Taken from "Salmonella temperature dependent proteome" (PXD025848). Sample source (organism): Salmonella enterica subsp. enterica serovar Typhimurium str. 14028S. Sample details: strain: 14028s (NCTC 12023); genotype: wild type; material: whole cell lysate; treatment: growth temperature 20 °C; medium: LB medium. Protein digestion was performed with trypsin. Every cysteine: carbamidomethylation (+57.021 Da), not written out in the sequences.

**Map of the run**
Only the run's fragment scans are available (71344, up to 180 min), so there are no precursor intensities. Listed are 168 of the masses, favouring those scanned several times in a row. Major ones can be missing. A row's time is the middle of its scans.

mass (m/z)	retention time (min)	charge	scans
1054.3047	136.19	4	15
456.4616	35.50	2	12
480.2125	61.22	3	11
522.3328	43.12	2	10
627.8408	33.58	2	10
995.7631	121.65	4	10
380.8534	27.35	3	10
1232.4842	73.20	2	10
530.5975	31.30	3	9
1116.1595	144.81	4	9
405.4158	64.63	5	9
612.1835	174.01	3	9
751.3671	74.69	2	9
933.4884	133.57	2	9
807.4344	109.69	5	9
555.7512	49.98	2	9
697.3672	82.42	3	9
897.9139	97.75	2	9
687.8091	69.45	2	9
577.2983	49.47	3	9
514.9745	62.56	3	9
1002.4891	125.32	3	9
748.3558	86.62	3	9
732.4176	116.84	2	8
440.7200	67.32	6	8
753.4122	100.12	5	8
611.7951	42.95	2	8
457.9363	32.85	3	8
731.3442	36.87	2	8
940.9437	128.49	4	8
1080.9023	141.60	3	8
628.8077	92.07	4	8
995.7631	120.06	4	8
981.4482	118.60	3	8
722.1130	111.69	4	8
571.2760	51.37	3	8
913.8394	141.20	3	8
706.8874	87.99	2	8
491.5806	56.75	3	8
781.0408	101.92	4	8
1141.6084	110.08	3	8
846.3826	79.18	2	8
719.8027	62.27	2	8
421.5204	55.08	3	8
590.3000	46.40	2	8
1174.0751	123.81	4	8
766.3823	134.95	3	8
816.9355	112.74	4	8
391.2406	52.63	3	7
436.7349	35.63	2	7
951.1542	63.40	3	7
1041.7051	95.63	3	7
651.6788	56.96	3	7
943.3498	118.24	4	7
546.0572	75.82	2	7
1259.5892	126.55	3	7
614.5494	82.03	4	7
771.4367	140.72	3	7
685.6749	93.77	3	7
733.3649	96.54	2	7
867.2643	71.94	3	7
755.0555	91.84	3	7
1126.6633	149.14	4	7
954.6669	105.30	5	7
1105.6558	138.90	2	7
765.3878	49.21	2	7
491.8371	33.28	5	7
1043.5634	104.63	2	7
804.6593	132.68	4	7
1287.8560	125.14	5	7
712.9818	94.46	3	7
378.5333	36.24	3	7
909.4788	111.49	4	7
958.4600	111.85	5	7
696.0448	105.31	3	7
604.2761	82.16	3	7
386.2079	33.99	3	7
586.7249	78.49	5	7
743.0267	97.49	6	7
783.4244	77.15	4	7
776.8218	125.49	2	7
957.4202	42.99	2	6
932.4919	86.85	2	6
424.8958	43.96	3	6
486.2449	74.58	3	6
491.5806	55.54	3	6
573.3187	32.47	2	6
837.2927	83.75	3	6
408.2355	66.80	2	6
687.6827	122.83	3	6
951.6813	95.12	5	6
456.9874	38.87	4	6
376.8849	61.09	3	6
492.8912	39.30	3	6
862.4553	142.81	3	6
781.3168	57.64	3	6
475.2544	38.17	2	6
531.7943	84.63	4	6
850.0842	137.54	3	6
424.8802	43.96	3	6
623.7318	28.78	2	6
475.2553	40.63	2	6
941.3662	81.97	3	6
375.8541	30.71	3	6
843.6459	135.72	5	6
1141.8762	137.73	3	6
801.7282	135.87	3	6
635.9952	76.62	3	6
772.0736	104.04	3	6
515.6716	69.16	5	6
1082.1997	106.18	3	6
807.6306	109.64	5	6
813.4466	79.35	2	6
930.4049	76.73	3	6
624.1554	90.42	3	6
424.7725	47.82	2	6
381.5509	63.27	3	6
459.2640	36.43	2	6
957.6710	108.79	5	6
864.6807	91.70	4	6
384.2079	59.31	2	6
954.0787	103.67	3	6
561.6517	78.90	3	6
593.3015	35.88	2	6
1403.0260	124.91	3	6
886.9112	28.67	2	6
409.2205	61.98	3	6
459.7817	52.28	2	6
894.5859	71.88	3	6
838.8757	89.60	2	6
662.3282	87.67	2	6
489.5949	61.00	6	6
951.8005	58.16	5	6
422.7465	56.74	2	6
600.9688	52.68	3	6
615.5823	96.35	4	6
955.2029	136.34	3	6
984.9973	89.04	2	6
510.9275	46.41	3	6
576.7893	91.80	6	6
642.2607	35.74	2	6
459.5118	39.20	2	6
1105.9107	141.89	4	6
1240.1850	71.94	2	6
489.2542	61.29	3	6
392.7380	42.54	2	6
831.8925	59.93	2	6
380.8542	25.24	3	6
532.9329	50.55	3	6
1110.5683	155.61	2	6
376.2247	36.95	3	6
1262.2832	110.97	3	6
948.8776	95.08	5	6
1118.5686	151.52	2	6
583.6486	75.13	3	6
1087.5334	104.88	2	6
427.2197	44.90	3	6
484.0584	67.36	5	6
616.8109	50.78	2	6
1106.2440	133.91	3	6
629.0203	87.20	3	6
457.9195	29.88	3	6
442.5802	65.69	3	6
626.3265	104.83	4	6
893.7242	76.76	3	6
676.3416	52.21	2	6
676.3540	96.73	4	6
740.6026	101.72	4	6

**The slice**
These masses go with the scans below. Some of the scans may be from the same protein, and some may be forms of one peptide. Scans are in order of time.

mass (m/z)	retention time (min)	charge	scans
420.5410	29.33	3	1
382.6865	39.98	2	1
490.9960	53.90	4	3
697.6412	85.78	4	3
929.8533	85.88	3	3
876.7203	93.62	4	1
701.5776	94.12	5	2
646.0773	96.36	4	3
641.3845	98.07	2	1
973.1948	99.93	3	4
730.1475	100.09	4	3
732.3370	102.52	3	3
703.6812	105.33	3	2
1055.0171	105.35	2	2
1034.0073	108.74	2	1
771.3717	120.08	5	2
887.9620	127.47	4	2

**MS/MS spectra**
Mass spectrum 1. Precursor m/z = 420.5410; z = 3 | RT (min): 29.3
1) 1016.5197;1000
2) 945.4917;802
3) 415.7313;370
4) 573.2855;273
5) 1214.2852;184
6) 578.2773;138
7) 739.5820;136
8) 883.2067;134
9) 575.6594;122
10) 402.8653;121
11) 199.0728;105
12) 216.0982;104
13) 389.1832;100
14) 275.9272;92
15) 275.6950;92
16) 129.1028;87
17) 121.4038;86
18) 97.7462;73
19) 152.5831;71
Candidate: NEADNGLRNTR - high, 90%
From: Peptidyl-prolyl cis-trans isomerase A (ppiA, P20753)
Annotated peaks: 415.7313 = y_7^2, 945.4917 = y_8, 1016.5197 = y_9, 573.2855 = y_10^2, 216.0982 = a_2

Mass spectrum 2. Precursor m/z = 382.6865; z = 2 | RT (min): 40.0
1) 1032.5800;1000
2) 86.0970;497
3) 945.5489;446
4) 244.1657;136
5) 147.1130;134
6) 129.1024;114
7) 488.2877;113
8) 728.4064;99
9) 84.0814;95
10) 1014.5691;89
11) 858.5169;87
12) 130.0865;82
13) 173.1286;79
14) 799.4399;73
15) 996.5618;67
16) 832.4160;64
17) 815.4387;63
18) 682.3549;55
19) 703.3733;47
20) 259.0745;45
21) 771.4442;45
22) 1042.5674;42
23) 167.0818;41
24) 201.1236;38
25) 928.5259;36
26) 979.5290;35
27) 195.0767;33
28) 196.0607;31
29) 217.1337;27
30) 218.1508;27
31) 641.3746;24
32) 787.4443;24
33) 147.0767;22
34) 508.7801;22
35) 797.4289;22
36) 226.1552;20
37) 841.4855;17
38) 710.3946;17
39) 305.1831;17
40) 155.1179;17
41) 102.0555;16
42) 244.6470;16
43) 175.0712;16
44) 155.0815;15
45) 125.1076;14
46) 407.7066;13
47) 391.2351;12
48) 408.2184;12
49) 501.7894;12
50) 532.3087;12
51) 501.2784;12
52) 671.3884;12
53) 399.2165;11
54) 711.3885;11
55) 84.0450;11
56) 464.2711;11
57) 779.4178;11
Candidate: unknown
A peptide near this m/z would explain some peaks: LSSGLRINSAK (3+), giving 147.1130 = y_1, 201.1236 = b_2, 218.1508 = y_2, 305.1831 = y_3, 532.3087 = y_5, 841.4855 = b_8, 858.5169 = y_8, 928.5259 = b_9, 945.5489 = y_9, 1032.5800 = y_10

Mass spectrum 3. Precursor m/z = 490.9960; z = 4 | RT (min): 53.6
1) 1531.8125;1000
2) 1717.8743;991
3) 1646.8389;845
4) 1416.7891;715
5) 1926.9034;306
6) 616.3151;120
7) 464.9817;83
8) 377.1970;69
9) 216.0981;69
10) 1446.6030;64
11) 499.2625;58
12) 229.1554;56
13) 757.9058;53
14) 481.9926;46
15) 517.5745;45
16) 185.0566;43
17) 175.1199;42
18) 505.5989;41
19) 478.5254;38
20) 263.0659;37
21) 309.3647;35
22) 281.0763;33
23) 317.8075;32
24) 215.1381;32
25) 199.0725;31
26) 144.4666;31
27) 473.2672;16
Candidate: NEADN(deam)GLRNTRGTIAMAR - low, 50%; else N(deam)EADNGLRNTRGTIAMAR - very low, 10%; else NEADNGLRN(deam)TRGTIAMAR - very low, 10%
From: Peptidyl-prolyl cis-trans isomerase A (ppiA, P20753), if the peptide is right
Annotated peaks under the best match: 175.1199 = y_1, 377.1970 = y_3, 1416.7891 = y_13, 1531.8125 = y_14, 1646.8389 = y_15, 1717.8743 = y_16, 616.3151 = y_17^3, 216.0981 = a_2, 215.1381 = int. TI

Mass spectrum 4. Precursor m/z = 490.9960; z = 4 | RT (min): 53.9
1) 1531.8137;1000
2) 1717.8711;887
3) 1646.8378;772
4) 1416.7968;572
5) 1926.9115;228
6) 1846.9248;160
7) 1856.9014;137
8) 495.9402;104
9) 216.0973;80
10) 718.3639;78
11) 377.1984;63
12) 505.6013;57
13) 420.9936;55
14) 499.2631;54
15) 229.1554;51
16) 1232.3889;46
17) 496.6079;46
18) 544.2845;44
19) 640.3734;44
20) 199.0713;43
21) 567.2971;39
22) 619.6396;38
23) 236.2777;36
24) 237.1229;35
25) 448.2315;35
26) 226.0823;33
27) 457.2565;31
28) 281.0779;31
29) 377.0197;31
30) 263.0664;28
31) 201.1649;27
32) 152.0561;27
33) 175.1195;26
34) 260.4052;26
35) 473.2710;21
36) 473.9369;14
Candidate: NEADN(deam)GLRNTRGTIAMAR - moderate, 65%; else NEADNGLRN(deam)TRGTIAMAR - very low, 10%
From: Peptidyl-prolyl cis-trans isomerase A (ppiA, P20753), if the peptide is right
Annotated peaks under the best match: 175.1195 = y_1, 377.1984 = y_3, 448.2315 = y_4, 1416.7968 = y_13, 1531.8137 = y_14, 1646.8378 = y_15, 1717.8711 = y_16, 1846.9248 = y_17, 544.2845 = y_5-NH3, 226.0823 = b_2-H2O, 216.0973 = a_2

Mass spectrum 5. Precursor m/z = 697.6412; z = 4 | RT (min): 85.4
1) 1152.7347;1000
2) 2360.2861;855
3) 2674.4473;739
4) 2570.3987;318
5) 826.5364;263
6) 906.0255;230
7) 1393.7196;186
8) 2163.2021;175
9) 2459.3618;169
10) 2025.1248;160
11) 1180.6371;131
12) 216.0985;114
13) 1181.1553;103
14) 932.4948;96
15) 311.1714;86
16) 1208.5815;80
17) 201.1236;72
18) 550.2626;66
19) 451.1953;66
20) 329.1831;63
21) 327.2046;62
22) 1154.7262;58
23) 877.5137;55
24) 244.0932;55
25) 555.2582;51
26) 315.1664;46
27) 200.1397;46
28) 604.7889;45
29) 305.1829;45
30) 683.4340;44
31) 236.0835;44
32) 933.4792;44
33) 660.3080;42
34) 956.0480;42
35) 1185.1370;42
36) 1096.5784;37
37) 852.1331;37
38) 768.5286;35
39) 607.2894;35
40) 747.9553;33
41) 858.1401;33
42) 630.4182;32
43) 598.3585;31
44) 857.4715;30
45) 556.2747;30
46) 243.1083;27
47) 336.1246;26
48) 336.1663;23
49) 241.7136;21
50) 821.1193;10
Candidate: ISQVPTHDVGPYQNVPTKPVVILSAK - very high, 99%
From: Peptidyl-prolyl cis-trans isomerase A (ppiA, P20753)
Annotated peaks: 305.1829 = y_3, 630.4182 = y_6, 826.5364 = y_8, 1152.7347 = y_11, 683.4340 = y_13^2, 877.5137 = y_16^2, 906.0255 = y_17^2, 2025.1248 = y_19, 2360.2861 = y_22, 1180.6371 = y_22^2, 2459.3618 = y_23, 2674.4473 = y_25, 201.1236 = b_2, 329.1831 = b_3, 2570.3987 = b_24, 857.4715 = b_24^3, 200.1397 = y_2-H2O, 311.1714 = b_3-H2O, 216.0985 = int. SQ, 243.1083 = int. QN, 315.1664 = int. SQV, 327.2046 = int. PTK, 336.1663 = int. PTH, 451.1953 = int. PTHD, 550.2626 = int. PTHDV

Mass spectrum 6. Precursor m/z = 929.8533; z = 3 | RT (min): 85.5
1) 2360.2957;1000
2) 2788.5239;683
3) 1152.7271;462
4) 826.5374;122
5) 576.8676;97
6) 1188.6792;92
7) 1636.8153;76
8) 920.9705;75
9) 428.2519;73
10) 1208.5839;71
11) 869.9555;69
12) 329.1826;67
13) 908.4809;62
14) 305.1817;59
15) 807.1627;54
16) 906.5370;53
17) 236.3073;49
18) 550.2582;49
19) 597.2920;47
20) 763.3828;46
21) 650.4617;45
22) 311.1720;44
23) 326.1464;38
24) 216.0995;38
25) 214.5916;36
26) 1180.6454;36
Same neutral mass as scan 5, in a different charge state and at about the same time. Recurring here: scan 5's b_3, y_3, y_8, y_11, y_22 and y_22^2.
Candidate: ISQVPTHDVGPYQNVPTKPVVILSAK - low, 60%
From: Peptidyl-prolyl cis-trans isomerase A (ppiA, P20753), if the peptide is right
Annotated peaks: 305.1817 = y_3, 826.5374 = y_8, 1152.7271 = y_11, 576.8676 = y_11^2, 2360.2957 = y_22, 1180.6454 = y_22^2, 329.1826 = b_3, 428.2519 = b_4, 311.1720 = b_3-H2O, 216.0995 = int. SQ, 550.2582 = int. PTHDV

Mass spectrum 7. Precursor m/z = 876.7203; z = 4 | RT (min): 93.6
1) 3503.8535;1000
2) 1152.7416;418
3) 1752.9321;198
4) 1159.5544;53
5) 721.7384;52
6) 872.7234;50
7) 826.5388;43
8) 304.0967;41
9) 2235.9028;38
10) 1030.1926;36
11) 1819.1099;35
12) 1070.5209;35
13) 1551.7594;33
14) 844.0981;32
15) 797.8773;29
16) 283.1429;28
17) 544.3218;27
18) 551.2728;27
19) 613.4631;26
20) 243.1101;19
Candidate: GMDVADKISQVPTHDVGPYQNVPTKPVVILSAK - low, 60%
From: Peptidyl-prolyl cis-trans isomerase A (ppiA, P20753), if the peptide is right
Annotated peaks: 826.5388 = y_8, 1152.7416 = y_11, 304.0967 = b_3, 797.8773 = b_15^2, 3503.8535 = precursor

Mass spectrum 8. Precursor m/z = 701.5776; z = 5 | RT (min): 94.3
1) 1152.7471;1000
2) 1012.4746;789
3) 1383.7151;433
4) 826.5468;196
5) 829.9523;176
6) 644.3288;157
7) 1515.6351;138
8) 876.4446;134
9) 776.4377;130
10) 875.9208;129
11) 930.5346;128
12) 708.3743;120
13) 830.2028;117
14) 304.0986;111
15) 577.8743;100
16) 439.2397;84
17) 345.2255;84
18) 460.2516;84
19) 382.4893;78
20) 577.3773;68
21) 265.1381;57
Candidate: GMDVADKISQVPTHDVGPYQNVPTKPVVILSAK - low, 60%
From: Peptidyl-prolyl cis-trans isomerase A (ppiA, P20753), if the peptide is right
Annotated peaks: 826.5468 = y_8, 1152.7471 = y_11, 304.0986 = b_3, 875.9208 = b_17^2

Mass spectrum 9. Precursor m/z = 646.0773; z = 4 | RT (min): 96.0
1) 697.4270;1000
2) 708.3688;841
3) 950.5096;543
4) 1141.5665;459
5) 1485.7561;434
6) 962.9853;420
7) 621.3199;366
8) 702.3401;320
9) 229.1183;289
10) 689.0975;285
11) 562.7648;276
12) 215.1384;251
Candidate: LHALESGIEVEYVQETVEEHAAK - low, 60%
From: Ubiquinone biosynthesis O-methyltransferase (ubiG, P37431), if the peptide is right
Annotated peaks: 1141.5665 = y_10, 702.3401 = y_12^2, 708.3688 = b_7, 950.5096 = b_9, 562.7648 = y_10-NH3^2, 229.1183 = int. EV

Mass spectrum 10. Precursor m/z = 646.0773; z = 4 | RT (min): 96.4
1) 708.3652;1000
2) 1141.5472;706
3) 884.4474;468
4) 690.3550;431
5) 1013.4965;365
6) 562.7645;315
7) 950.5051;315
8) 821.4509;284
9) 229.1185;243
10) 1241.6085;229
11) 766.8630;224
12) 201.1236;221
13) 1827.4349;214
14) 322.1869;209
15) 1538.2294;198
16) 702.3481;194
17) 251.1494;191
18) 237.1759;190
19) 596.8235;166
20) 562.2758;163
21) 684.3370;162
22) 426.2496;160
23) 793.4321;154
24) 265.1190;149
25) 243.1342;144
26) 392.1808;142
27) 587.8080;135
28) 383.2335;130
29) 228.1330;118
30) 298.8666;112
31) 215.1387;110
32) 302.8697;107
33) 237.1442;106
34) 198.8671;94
Candidate: LHALESGIEVEYVQETVEEHAAK - very high, 99%
From: Ubiquinone biosynthesis O-methyltransferase (ubiG, P37431)
Annotated peaks: 426.2496 = y_4, 684.3370 = y_6, 884.4474 = y_8, 1013.4965 = y_9, 1141.5472 = y_10, 702.3481 = y_12^2, 766.8630 = y_13^2, 251.1494 = b_2, 322.1869 = b_3, 708.3652 = b_7, 821.4509 = b_8, 950.5051 = b_9, 201.1236 = y_2-NH3, 562.2758 = y_10-H2O^2, 562.7645 = y_10-NH3^2, 690.3550 = b_7-H2O, 215.1387 = int. LE-CO, 228.1330 = int. VQ, 229.1185 = int. EV, 243.1342 = int. LE, 392.1808 = int. VEY

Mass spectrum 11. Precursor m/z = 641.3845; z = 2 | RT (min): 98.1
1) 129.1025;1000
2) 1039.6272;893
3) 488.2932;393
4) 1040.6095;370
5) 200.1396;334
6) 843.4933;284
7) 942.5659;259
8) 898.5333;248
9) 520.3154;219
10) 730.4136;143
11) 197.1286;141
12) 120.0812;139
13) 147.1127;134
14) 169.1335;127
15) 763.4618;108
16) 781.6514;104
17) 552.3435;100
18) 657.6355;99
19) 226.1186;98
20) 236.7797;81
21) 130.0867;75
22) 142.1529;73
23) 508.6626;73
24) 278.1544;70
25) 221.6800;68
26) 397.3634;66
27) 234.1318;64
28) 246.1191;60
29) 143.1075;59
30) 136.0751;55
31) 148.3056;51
Candidate: unidentified

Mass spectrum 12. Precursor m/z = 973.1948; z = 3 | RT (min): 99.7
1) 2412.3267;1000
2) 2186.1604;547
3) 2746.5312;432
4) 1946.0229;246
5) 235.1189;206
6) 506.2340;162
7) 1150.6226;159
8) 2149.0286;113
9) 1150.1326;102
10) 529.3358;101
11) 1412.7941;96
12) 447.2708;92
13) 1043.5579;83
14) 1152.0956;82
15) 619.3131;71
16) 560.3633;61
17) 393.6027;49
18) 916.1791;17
Candidate: GDPHVLLTTSAGNIELELNSQKAPVSVK - low, 60%
From: Peptidyl-prolyl cis-trans isomerase A (ppiA, P20753), if the peptide is right
Annotated peaks: 529.3358 = y_5, 1412.7941 = y_13, 2186.1604 = y_21, 1150.1326 = y_22^2, 2412.3267 = y_23, 506.2340 = b_5, 619.3131 = b_6, 235.1189 = int. PH, 447.2708 = int. PHVL

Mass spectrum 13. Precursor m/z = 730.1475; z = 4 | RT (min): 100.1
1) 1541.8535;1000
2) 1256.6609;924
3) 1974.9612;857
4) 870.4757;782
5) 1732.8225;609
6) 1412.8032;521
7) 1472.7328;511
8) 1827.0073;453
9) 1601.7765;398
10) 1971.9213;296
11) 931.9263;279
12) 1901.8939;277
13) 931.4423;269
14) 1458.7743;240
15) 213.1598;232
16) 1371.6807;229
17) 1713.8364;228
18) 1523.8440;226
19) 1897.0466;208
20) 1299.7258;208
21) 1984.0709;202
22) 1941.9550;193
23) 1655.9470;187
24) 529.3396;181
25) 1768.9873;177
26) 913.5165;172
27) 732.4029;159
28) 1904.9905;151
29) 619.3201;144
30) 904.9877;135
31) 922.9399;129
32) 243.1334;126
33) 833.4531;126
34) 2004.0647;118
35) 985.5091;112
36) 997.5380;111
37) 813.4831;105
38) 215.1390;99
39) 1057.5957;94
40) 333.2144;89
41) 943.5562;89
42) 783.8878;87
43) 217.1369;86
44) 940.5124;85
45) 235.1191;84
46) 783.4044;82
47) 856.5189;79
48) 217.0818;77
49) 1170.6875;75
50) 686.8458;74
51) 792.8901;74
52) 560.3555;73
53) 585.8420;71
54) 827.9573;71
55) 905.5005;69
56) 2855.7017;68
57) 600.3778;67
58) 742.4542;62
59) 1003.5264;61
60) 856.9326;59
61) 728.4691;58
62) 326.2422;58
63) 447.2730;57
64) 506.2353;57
Candidate: GDPHVLLTTSAGNIELELNSQKAPVSVK - very high, 99%
From: Peptidyl-prolyl cis-trans isomerase A (ppiA, P20753)
Annotated peaks: 333.2144 = y_3, 529.3396 = y_5, 600.3778 = y_6, 728.4691 = y_7, 856.5189 = y_8, 943.5562 = y_9, 1057.5957 = y_10, 1170.6875 = y_11, 585.8420 = y_11^2, 1299.7258 = y_12, 1412.8032 = y_13, 1541.8535 = y_14, 827.9573 = y_15^2, 1768.9873 = y_16, 913.5165 = y_17^2, 1897.0466 = y_18, 1984.0709 = y_19, 506.2353 = b_5, 619.3201 = b_6, 732.4029 = b_7, 833.4531 = b_8, 1523.8440 = y_14-H2O, 904.9877 = y_17-NH3^2, 940.5124 = y_18-NH3^2, 1003.5264 = b_10-H2O, 326.2422 = int. VLL, 447.2730 = int. PHVL, 560.3555 = int. PHVLL

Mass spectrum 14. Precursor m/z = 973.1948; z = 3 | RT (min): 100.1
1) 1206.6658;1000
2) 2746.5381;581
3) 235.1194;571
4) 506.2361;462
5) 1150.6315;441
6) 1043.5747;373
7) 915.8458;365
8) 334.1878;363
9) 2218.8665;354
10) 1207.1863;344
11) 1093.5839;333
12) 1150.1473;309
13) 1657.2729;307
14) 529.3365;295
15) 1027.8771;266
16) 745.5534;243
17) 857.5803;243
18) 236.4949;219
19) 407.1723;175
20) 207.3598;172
Candidate: GDPHVLLTTSAGNIELELNSQKAPVSVK - low, 60%
From: Peptidyl-prolyl cis-trans isomerase A (ppiA, P20753), if the peptide is right
Annotated peaks: 529.3365 = y_5, 1093.5839 = y_21^2, 1150.1473 = y_22^2, 1206.6658 = y_23^2, 915.8458 = y_26^3, 407.1723 = b_4, 506.2361 = b_5, 334.1878 = int. PHV

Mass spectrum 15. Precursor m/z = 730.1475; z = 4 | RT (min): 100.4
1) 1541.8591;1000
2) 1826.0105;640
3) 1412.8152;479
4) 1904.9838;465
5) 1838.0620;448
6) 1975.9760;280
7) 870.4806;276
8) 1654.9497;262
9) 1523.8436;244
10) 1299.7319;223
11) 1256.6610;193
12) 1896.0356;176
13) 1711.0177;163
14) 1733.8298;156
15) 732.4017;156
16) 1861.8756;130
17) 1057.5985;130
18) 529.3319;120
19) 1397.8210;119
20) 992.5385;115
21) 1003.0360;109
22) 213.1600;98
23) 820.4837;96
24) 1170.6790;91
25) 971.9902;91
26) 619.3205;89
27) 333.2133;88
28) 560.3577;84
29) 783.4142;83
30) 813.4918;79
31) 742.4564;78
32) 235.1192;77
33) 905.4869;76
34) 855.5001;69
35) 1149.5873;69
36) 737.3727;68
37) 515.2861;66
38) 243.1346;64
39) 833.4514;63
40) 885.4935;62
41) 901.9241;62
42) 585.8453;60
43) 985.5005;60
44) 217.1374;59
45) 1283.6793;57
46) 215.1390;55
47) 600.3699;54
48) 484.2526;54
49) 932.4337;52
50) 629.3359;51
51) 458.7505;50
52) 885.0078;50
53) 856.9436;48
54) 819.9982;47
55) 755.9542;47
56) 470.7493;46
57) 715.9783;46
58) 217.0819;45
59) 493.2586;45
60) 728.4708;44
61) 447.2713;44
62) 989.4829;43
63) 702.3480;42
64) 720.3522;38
Same precursor as scan 13 and at about the same time. Shared peaks include that scan's y_6, y_7, y_10, y_11, y_11^2, y_12, y_13 and y_14.
Candidate: GDPHVLLTTSAGNIELELNSQKAPVSVK - very high, 99%
From: Peptidyl-prolyl cis-trans isomerase A (ppiA, P20753)
Annotated peaks: 333.2133 = y_3, 529.3319 = y_5, 600.3699 = y_6, 728.4708 = y_7, 1057.5985 = y_10, 1170.6790 = y_11, 585.8453 = y_11^2, 1299.7319 = y_12, 1412.8152 = y_13, 1541.8591 = y_14, 1654.9497 = y_15, 885.0078 = y_16^2, 1826.0105 = y_17, 992.5385 = y_19^2, 619.3205 = b_6, 732.4017 = b_7, 833.4514 = b_8, 1149.5873 = b_12, 1523.8436 = y_14-H2O, 458.7505 = b_9-H2O^2, 213.1600 = int. VL, 215.1390 = int. LT, 235.1192 = int. PH, 243.1346 = int. IE, 447.2713 = int. PHVL, 560.3577 = int. PHVLL

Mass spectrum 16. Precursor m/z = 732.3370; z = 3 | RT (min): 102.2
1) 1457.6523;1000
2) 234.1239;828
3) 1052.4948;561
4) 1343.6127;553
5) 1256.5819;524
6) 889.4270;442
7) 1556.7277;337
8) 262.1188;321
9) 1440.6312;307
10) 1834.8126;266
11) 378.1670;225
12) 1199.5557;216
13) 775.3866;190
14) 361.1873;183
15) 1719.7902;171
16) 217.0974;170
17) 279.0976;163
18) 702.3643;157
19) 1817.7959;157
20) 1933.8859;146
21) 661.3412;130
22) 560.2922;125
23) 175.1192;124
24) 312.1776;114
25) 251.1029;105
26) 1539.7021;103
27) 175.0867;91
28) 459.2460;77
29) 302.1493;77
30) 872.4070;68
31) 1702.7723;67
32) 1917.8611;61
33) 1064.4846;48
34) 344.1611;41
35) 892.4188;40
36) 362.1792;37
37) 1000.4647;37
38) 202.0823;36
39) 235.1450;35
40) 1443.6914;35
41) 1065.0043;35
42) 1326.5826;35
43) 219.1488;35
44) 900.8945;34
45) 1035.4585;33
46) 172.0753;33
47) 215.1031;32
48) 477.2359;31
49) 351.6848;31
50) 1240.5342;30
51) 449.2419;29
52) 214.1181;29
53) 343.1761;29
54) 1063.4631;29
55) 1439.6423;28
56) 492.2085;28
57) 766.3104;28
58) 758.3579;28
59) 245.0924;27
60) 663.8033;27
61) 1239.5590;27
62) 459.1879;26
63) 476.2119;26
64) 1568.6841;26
Candidate: NFVDYVNSGFYNNTTFHR - very high, 99%
From: Peptidyl-prolyl cis-trans isomerase A (ppiA, P20753)
Annotated peaks: 175.1192 = y_1, 312.1776 = y_2, 459.2460 = y_3, 560.2922 = y_4, 661.3412 = y_5, 775.3866 = y_6, 889.4270 = y_7, 1052.4948 = y_8, 1199.5557 = y_9, 1256.5819 = y_10, 1343.6127 = y_11, 1457.6523 = y_12, 1556.7277 = y_13, 1719.7902 = y_14, 1834.8126 = y_15, 1933.8859 = y_16, 262.1188 = b_2, 361.1873 = b_3, 476.2119 = b_4, 758.3579 = y_6-NH3, 872.4070 = y_7-NH3, 1035.4585 = y_8-NH3, 1239.5590 = y_10-NH3, 1326.5826 = y_11-NH3, 663.8033 = y_11-NH3^2, 1439.6423 = y_12-H2O, 1440.6312 = y_12-NH3, 1539.7021 = y_13-NH3, 1702.7723 = y_14-NH3, 1817.7959 = y_15-NH3, 245.0924 = b_2-NH3, 343.1761 = b_3-H2O, 344.1611 = b_3-NH3, 459.1879 = b_4-NH3, 234.1239 = a_2, 202.0823 = int. NS, 214.1181 = int. VN, 215.1031 = int. VD, 251.1029 = int. DY-CO, 279.0976 = int. DY, 378.1670 = int. VDY, 477.2359 = int. VDYV, 492.2085 = int. DYVN

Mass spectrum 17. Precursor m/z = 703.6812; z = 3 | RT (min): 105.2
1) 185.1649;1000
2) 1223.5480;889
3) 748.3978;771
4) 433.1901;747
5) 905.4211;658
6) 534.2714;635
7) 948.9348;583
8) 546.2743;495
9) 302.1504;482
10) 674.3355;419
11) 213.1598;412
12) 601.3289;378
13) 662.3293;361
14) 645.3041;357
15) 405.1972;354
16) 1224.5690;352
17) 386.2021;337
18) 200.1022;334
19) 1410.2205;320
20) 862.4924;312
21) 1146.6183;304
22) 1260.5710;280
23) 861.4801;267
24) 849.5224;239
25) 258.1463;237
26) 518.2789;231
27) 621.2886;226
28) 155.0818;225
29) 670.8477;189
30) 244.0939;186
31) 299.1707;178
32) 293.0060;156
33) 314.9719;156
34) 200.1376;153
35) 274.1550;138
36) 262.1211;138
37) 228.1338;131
Candidate: VIPGFMIQGGGFNEQMQQK - high, 90%
From: Peptidyl-prolyl cis-trans isomerase A (ppiA, P20753)
Annotated peaks: 534.2714 = y_4, 662.3293 = y_5, 905.4211 = y_7, 1223.5480 = y_11, 948.9348 = y_17^2, 213.1598 = b_2, 258.1463 = y_2-NH3, 386.2021 = y_3-NH3, 645.3041 = y_5-NH3, 185.1649 = a_2, 155.0818 = int. PG, 244.0939 = int. NE, 262.1211 = int. FN, 299.1707 = int. IQG, 302.1504 = int. PGF, 433.1901 = int. PGFM, 546.2743 = int. PGFMI, 674.3355 = int. PGFMIQ

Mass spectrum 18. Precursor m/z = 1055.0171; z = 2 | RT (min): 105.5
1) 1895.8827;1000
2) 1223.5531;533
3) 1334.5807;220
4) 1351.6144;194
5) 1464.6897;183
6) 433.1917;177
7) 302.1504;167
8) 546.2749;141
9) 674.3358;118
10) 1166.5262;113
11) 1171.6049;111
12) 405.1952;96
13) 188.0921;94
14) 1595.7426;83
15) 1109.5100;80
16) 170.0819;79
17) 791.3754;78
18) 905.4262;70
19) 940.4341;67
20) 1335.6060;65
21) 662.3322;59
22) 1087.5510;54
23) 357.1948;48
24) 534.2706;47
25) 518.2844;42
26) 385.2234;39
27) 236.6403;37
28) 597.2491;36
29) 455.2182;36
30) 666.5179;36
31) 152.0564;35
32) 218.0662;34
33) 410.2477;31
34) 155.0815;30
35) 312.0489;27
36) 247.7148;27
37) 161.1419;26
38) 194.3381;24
Same neutral mass as scan 17, at another charge and at about the same time. The peaks in common include scan 17's y_4, y_5, y_7 and y_11.
Candidate: VIPGFMIQGGGFNEQMQQK - very high, 99%
From: Peptidyl-prolyl cis-trans isomerase A (ppiA, P20753)
Annotated peaks: 534.2706 = y_4, 662.3322 = y_5, 791.3754 = y_6, 905.4262 = y_7, 1109.5100 = y_9, 1166.5262 = y_10, 1223.5531 = y_11, 1351.6144 = y_12, 1464.6897 = y_13, 1595.7426 = y_14, 385.2234 = y_3-H2O, 1334.5807 = y_12-NH3, 940.4341 = y_17-NH3^2, 302.1504 = int. PGF, 433.1917 = int. PGFM, 546.2749 = int. PGFMI, 674.3358 = int. PGFMIQ

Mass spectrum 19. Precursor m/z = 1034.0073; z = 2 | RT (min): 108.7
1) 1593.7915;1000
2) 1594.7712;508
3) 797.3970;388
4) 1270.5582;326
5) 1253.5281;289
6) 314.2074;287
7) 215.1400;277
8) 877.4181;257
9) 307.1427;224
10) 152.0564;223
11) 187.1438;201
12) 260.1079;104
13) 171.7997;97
Candidate: TIVCPLIQNDGCYLLCK - high, 90%
From: Nucleoside triphosphatase NudI (nudI, Q8ZNF5)
Annotated peaks: 307.1427 = y_2, 1270.5582 = y_10, 1593.7915 = y_13, 797.3970 = y_13^2, 877.4181 = y_14^2, 215.1400 = b_2, 314.2074 = b_3, 1253.5281 = y_10-NH3, 187.1438 = a_2, 260.1079 = int. VC

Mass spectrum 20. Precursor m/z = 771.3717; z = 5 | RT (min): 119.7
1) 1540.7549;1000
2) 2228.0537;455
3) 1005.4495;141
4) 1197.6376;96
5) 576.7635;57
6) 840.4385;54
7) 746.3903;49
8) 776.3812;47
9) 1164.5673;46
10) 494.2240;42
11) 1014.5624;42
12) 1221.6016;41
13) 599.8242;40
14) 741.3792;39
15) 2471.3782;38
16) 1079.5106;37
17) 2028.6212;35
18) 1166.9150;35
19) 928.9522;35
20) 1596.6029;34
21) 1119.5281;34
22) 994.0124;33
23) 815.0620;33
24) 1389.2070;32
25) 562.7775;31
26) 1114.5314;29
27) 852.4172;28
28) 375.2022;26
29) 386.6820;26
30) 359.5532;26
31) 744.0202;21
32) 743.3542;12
Candidate: TADKDSATSQFFINVADNAFLDHGQRDFGYAVFGK - low, 60%
From: Peptidyl-prolyl cis-trans isomerase A (ppiA, P20753), if the peptide is right
Annotated peaks: 928.9522 = y_16^2, 2228.0537 = y_20, 1114.5314 = y_20^2, 743.3542 = y_20^3, 776.3812 = y_21^3, 1005.4495 = b_10, 576.7635 = b_11^2, 386.6820 = b_8-H2O^2, 494.2240 = b_10-H2O^2, 375.2022 = int. FIN

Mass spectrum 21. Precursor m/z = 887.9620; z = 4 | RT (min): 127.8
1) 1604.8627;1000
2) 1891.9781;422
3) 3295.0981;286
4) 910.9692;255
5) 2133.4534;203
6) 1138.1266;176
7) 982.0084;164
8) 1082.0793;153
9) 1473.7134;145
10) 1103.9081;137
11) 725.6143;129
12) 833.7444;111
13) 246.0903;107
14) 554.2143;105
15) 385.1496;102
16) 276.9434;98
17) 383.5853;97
Candidate: not identified

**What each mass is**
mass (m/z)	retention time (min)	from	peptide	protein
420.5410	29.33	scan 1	NEADNGLRNTR	ppiA
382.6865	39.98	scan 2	no label	-
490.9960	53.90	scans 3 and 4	NEADN(deam)GLRNTRGTIAMAR (uncertain)	ppiA, if the peptide is right
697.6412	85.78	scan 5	ISQVPTHDVGPYQNVPTKPVVILSAK	ppiA
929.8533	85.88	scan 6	ISQVPTHDVGPYQNVPTKPVVILSAK (uncertain)	ppiA, if the peptide is right
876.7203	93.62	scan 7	GMDVADKISQVPTHDVGPYQNVPTKPVVILSAK (uncertain)	ppiA, if the peptide is right
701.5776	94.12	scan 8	GMDVADKISQVPTHDVGPYQNVPTKPVVILSAK (uncertain)	ppiA, if the peptide is right
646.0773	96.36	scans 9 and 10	LHALESGIEVEYVQETVEEHAAK	ubiG
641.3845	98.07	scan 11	no label	-
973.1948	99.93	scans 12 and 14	GDPHVLLTTSAGNIELELNSQKAPVSVK (uncertain)	ppiA, if the peptide is right
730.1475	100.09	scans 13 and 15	GDPHVLLTTSAGNIELELNSQKAPVSVK	ppiA
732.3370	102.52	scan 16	NFVDYVNSGFYNNTTFHR	ppiA
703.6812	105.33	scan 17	VIPGFMIQGGGFNEQMQQK	ppiA
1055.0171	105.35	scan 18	VIPGFMIQGGGFNEQMQQK	ppiA
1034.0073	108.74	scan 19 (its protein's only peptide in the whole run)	TIVCPLIQNDGCYLLCK	nudI (rests on one peptide)
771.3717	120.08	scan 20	TADKDSATSQFFINVADNAFLDHGQRDFGYAVFGK (uncertain)	ppiA, if the peptide is right
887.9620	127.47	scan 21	no label	-

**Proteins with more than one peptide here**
- Scans 1, 5, 13, 15, 16, 17 and 18: 5 peptides of Peptidyl-prolyl cis-trans isomerase A (ppiA, P20753). These scans cover residues 27-91, 99-109 and 162-187 of its 190 residues. Scans 3, 4, 6, 7, 8, 12, 14 and 20 may belong here too.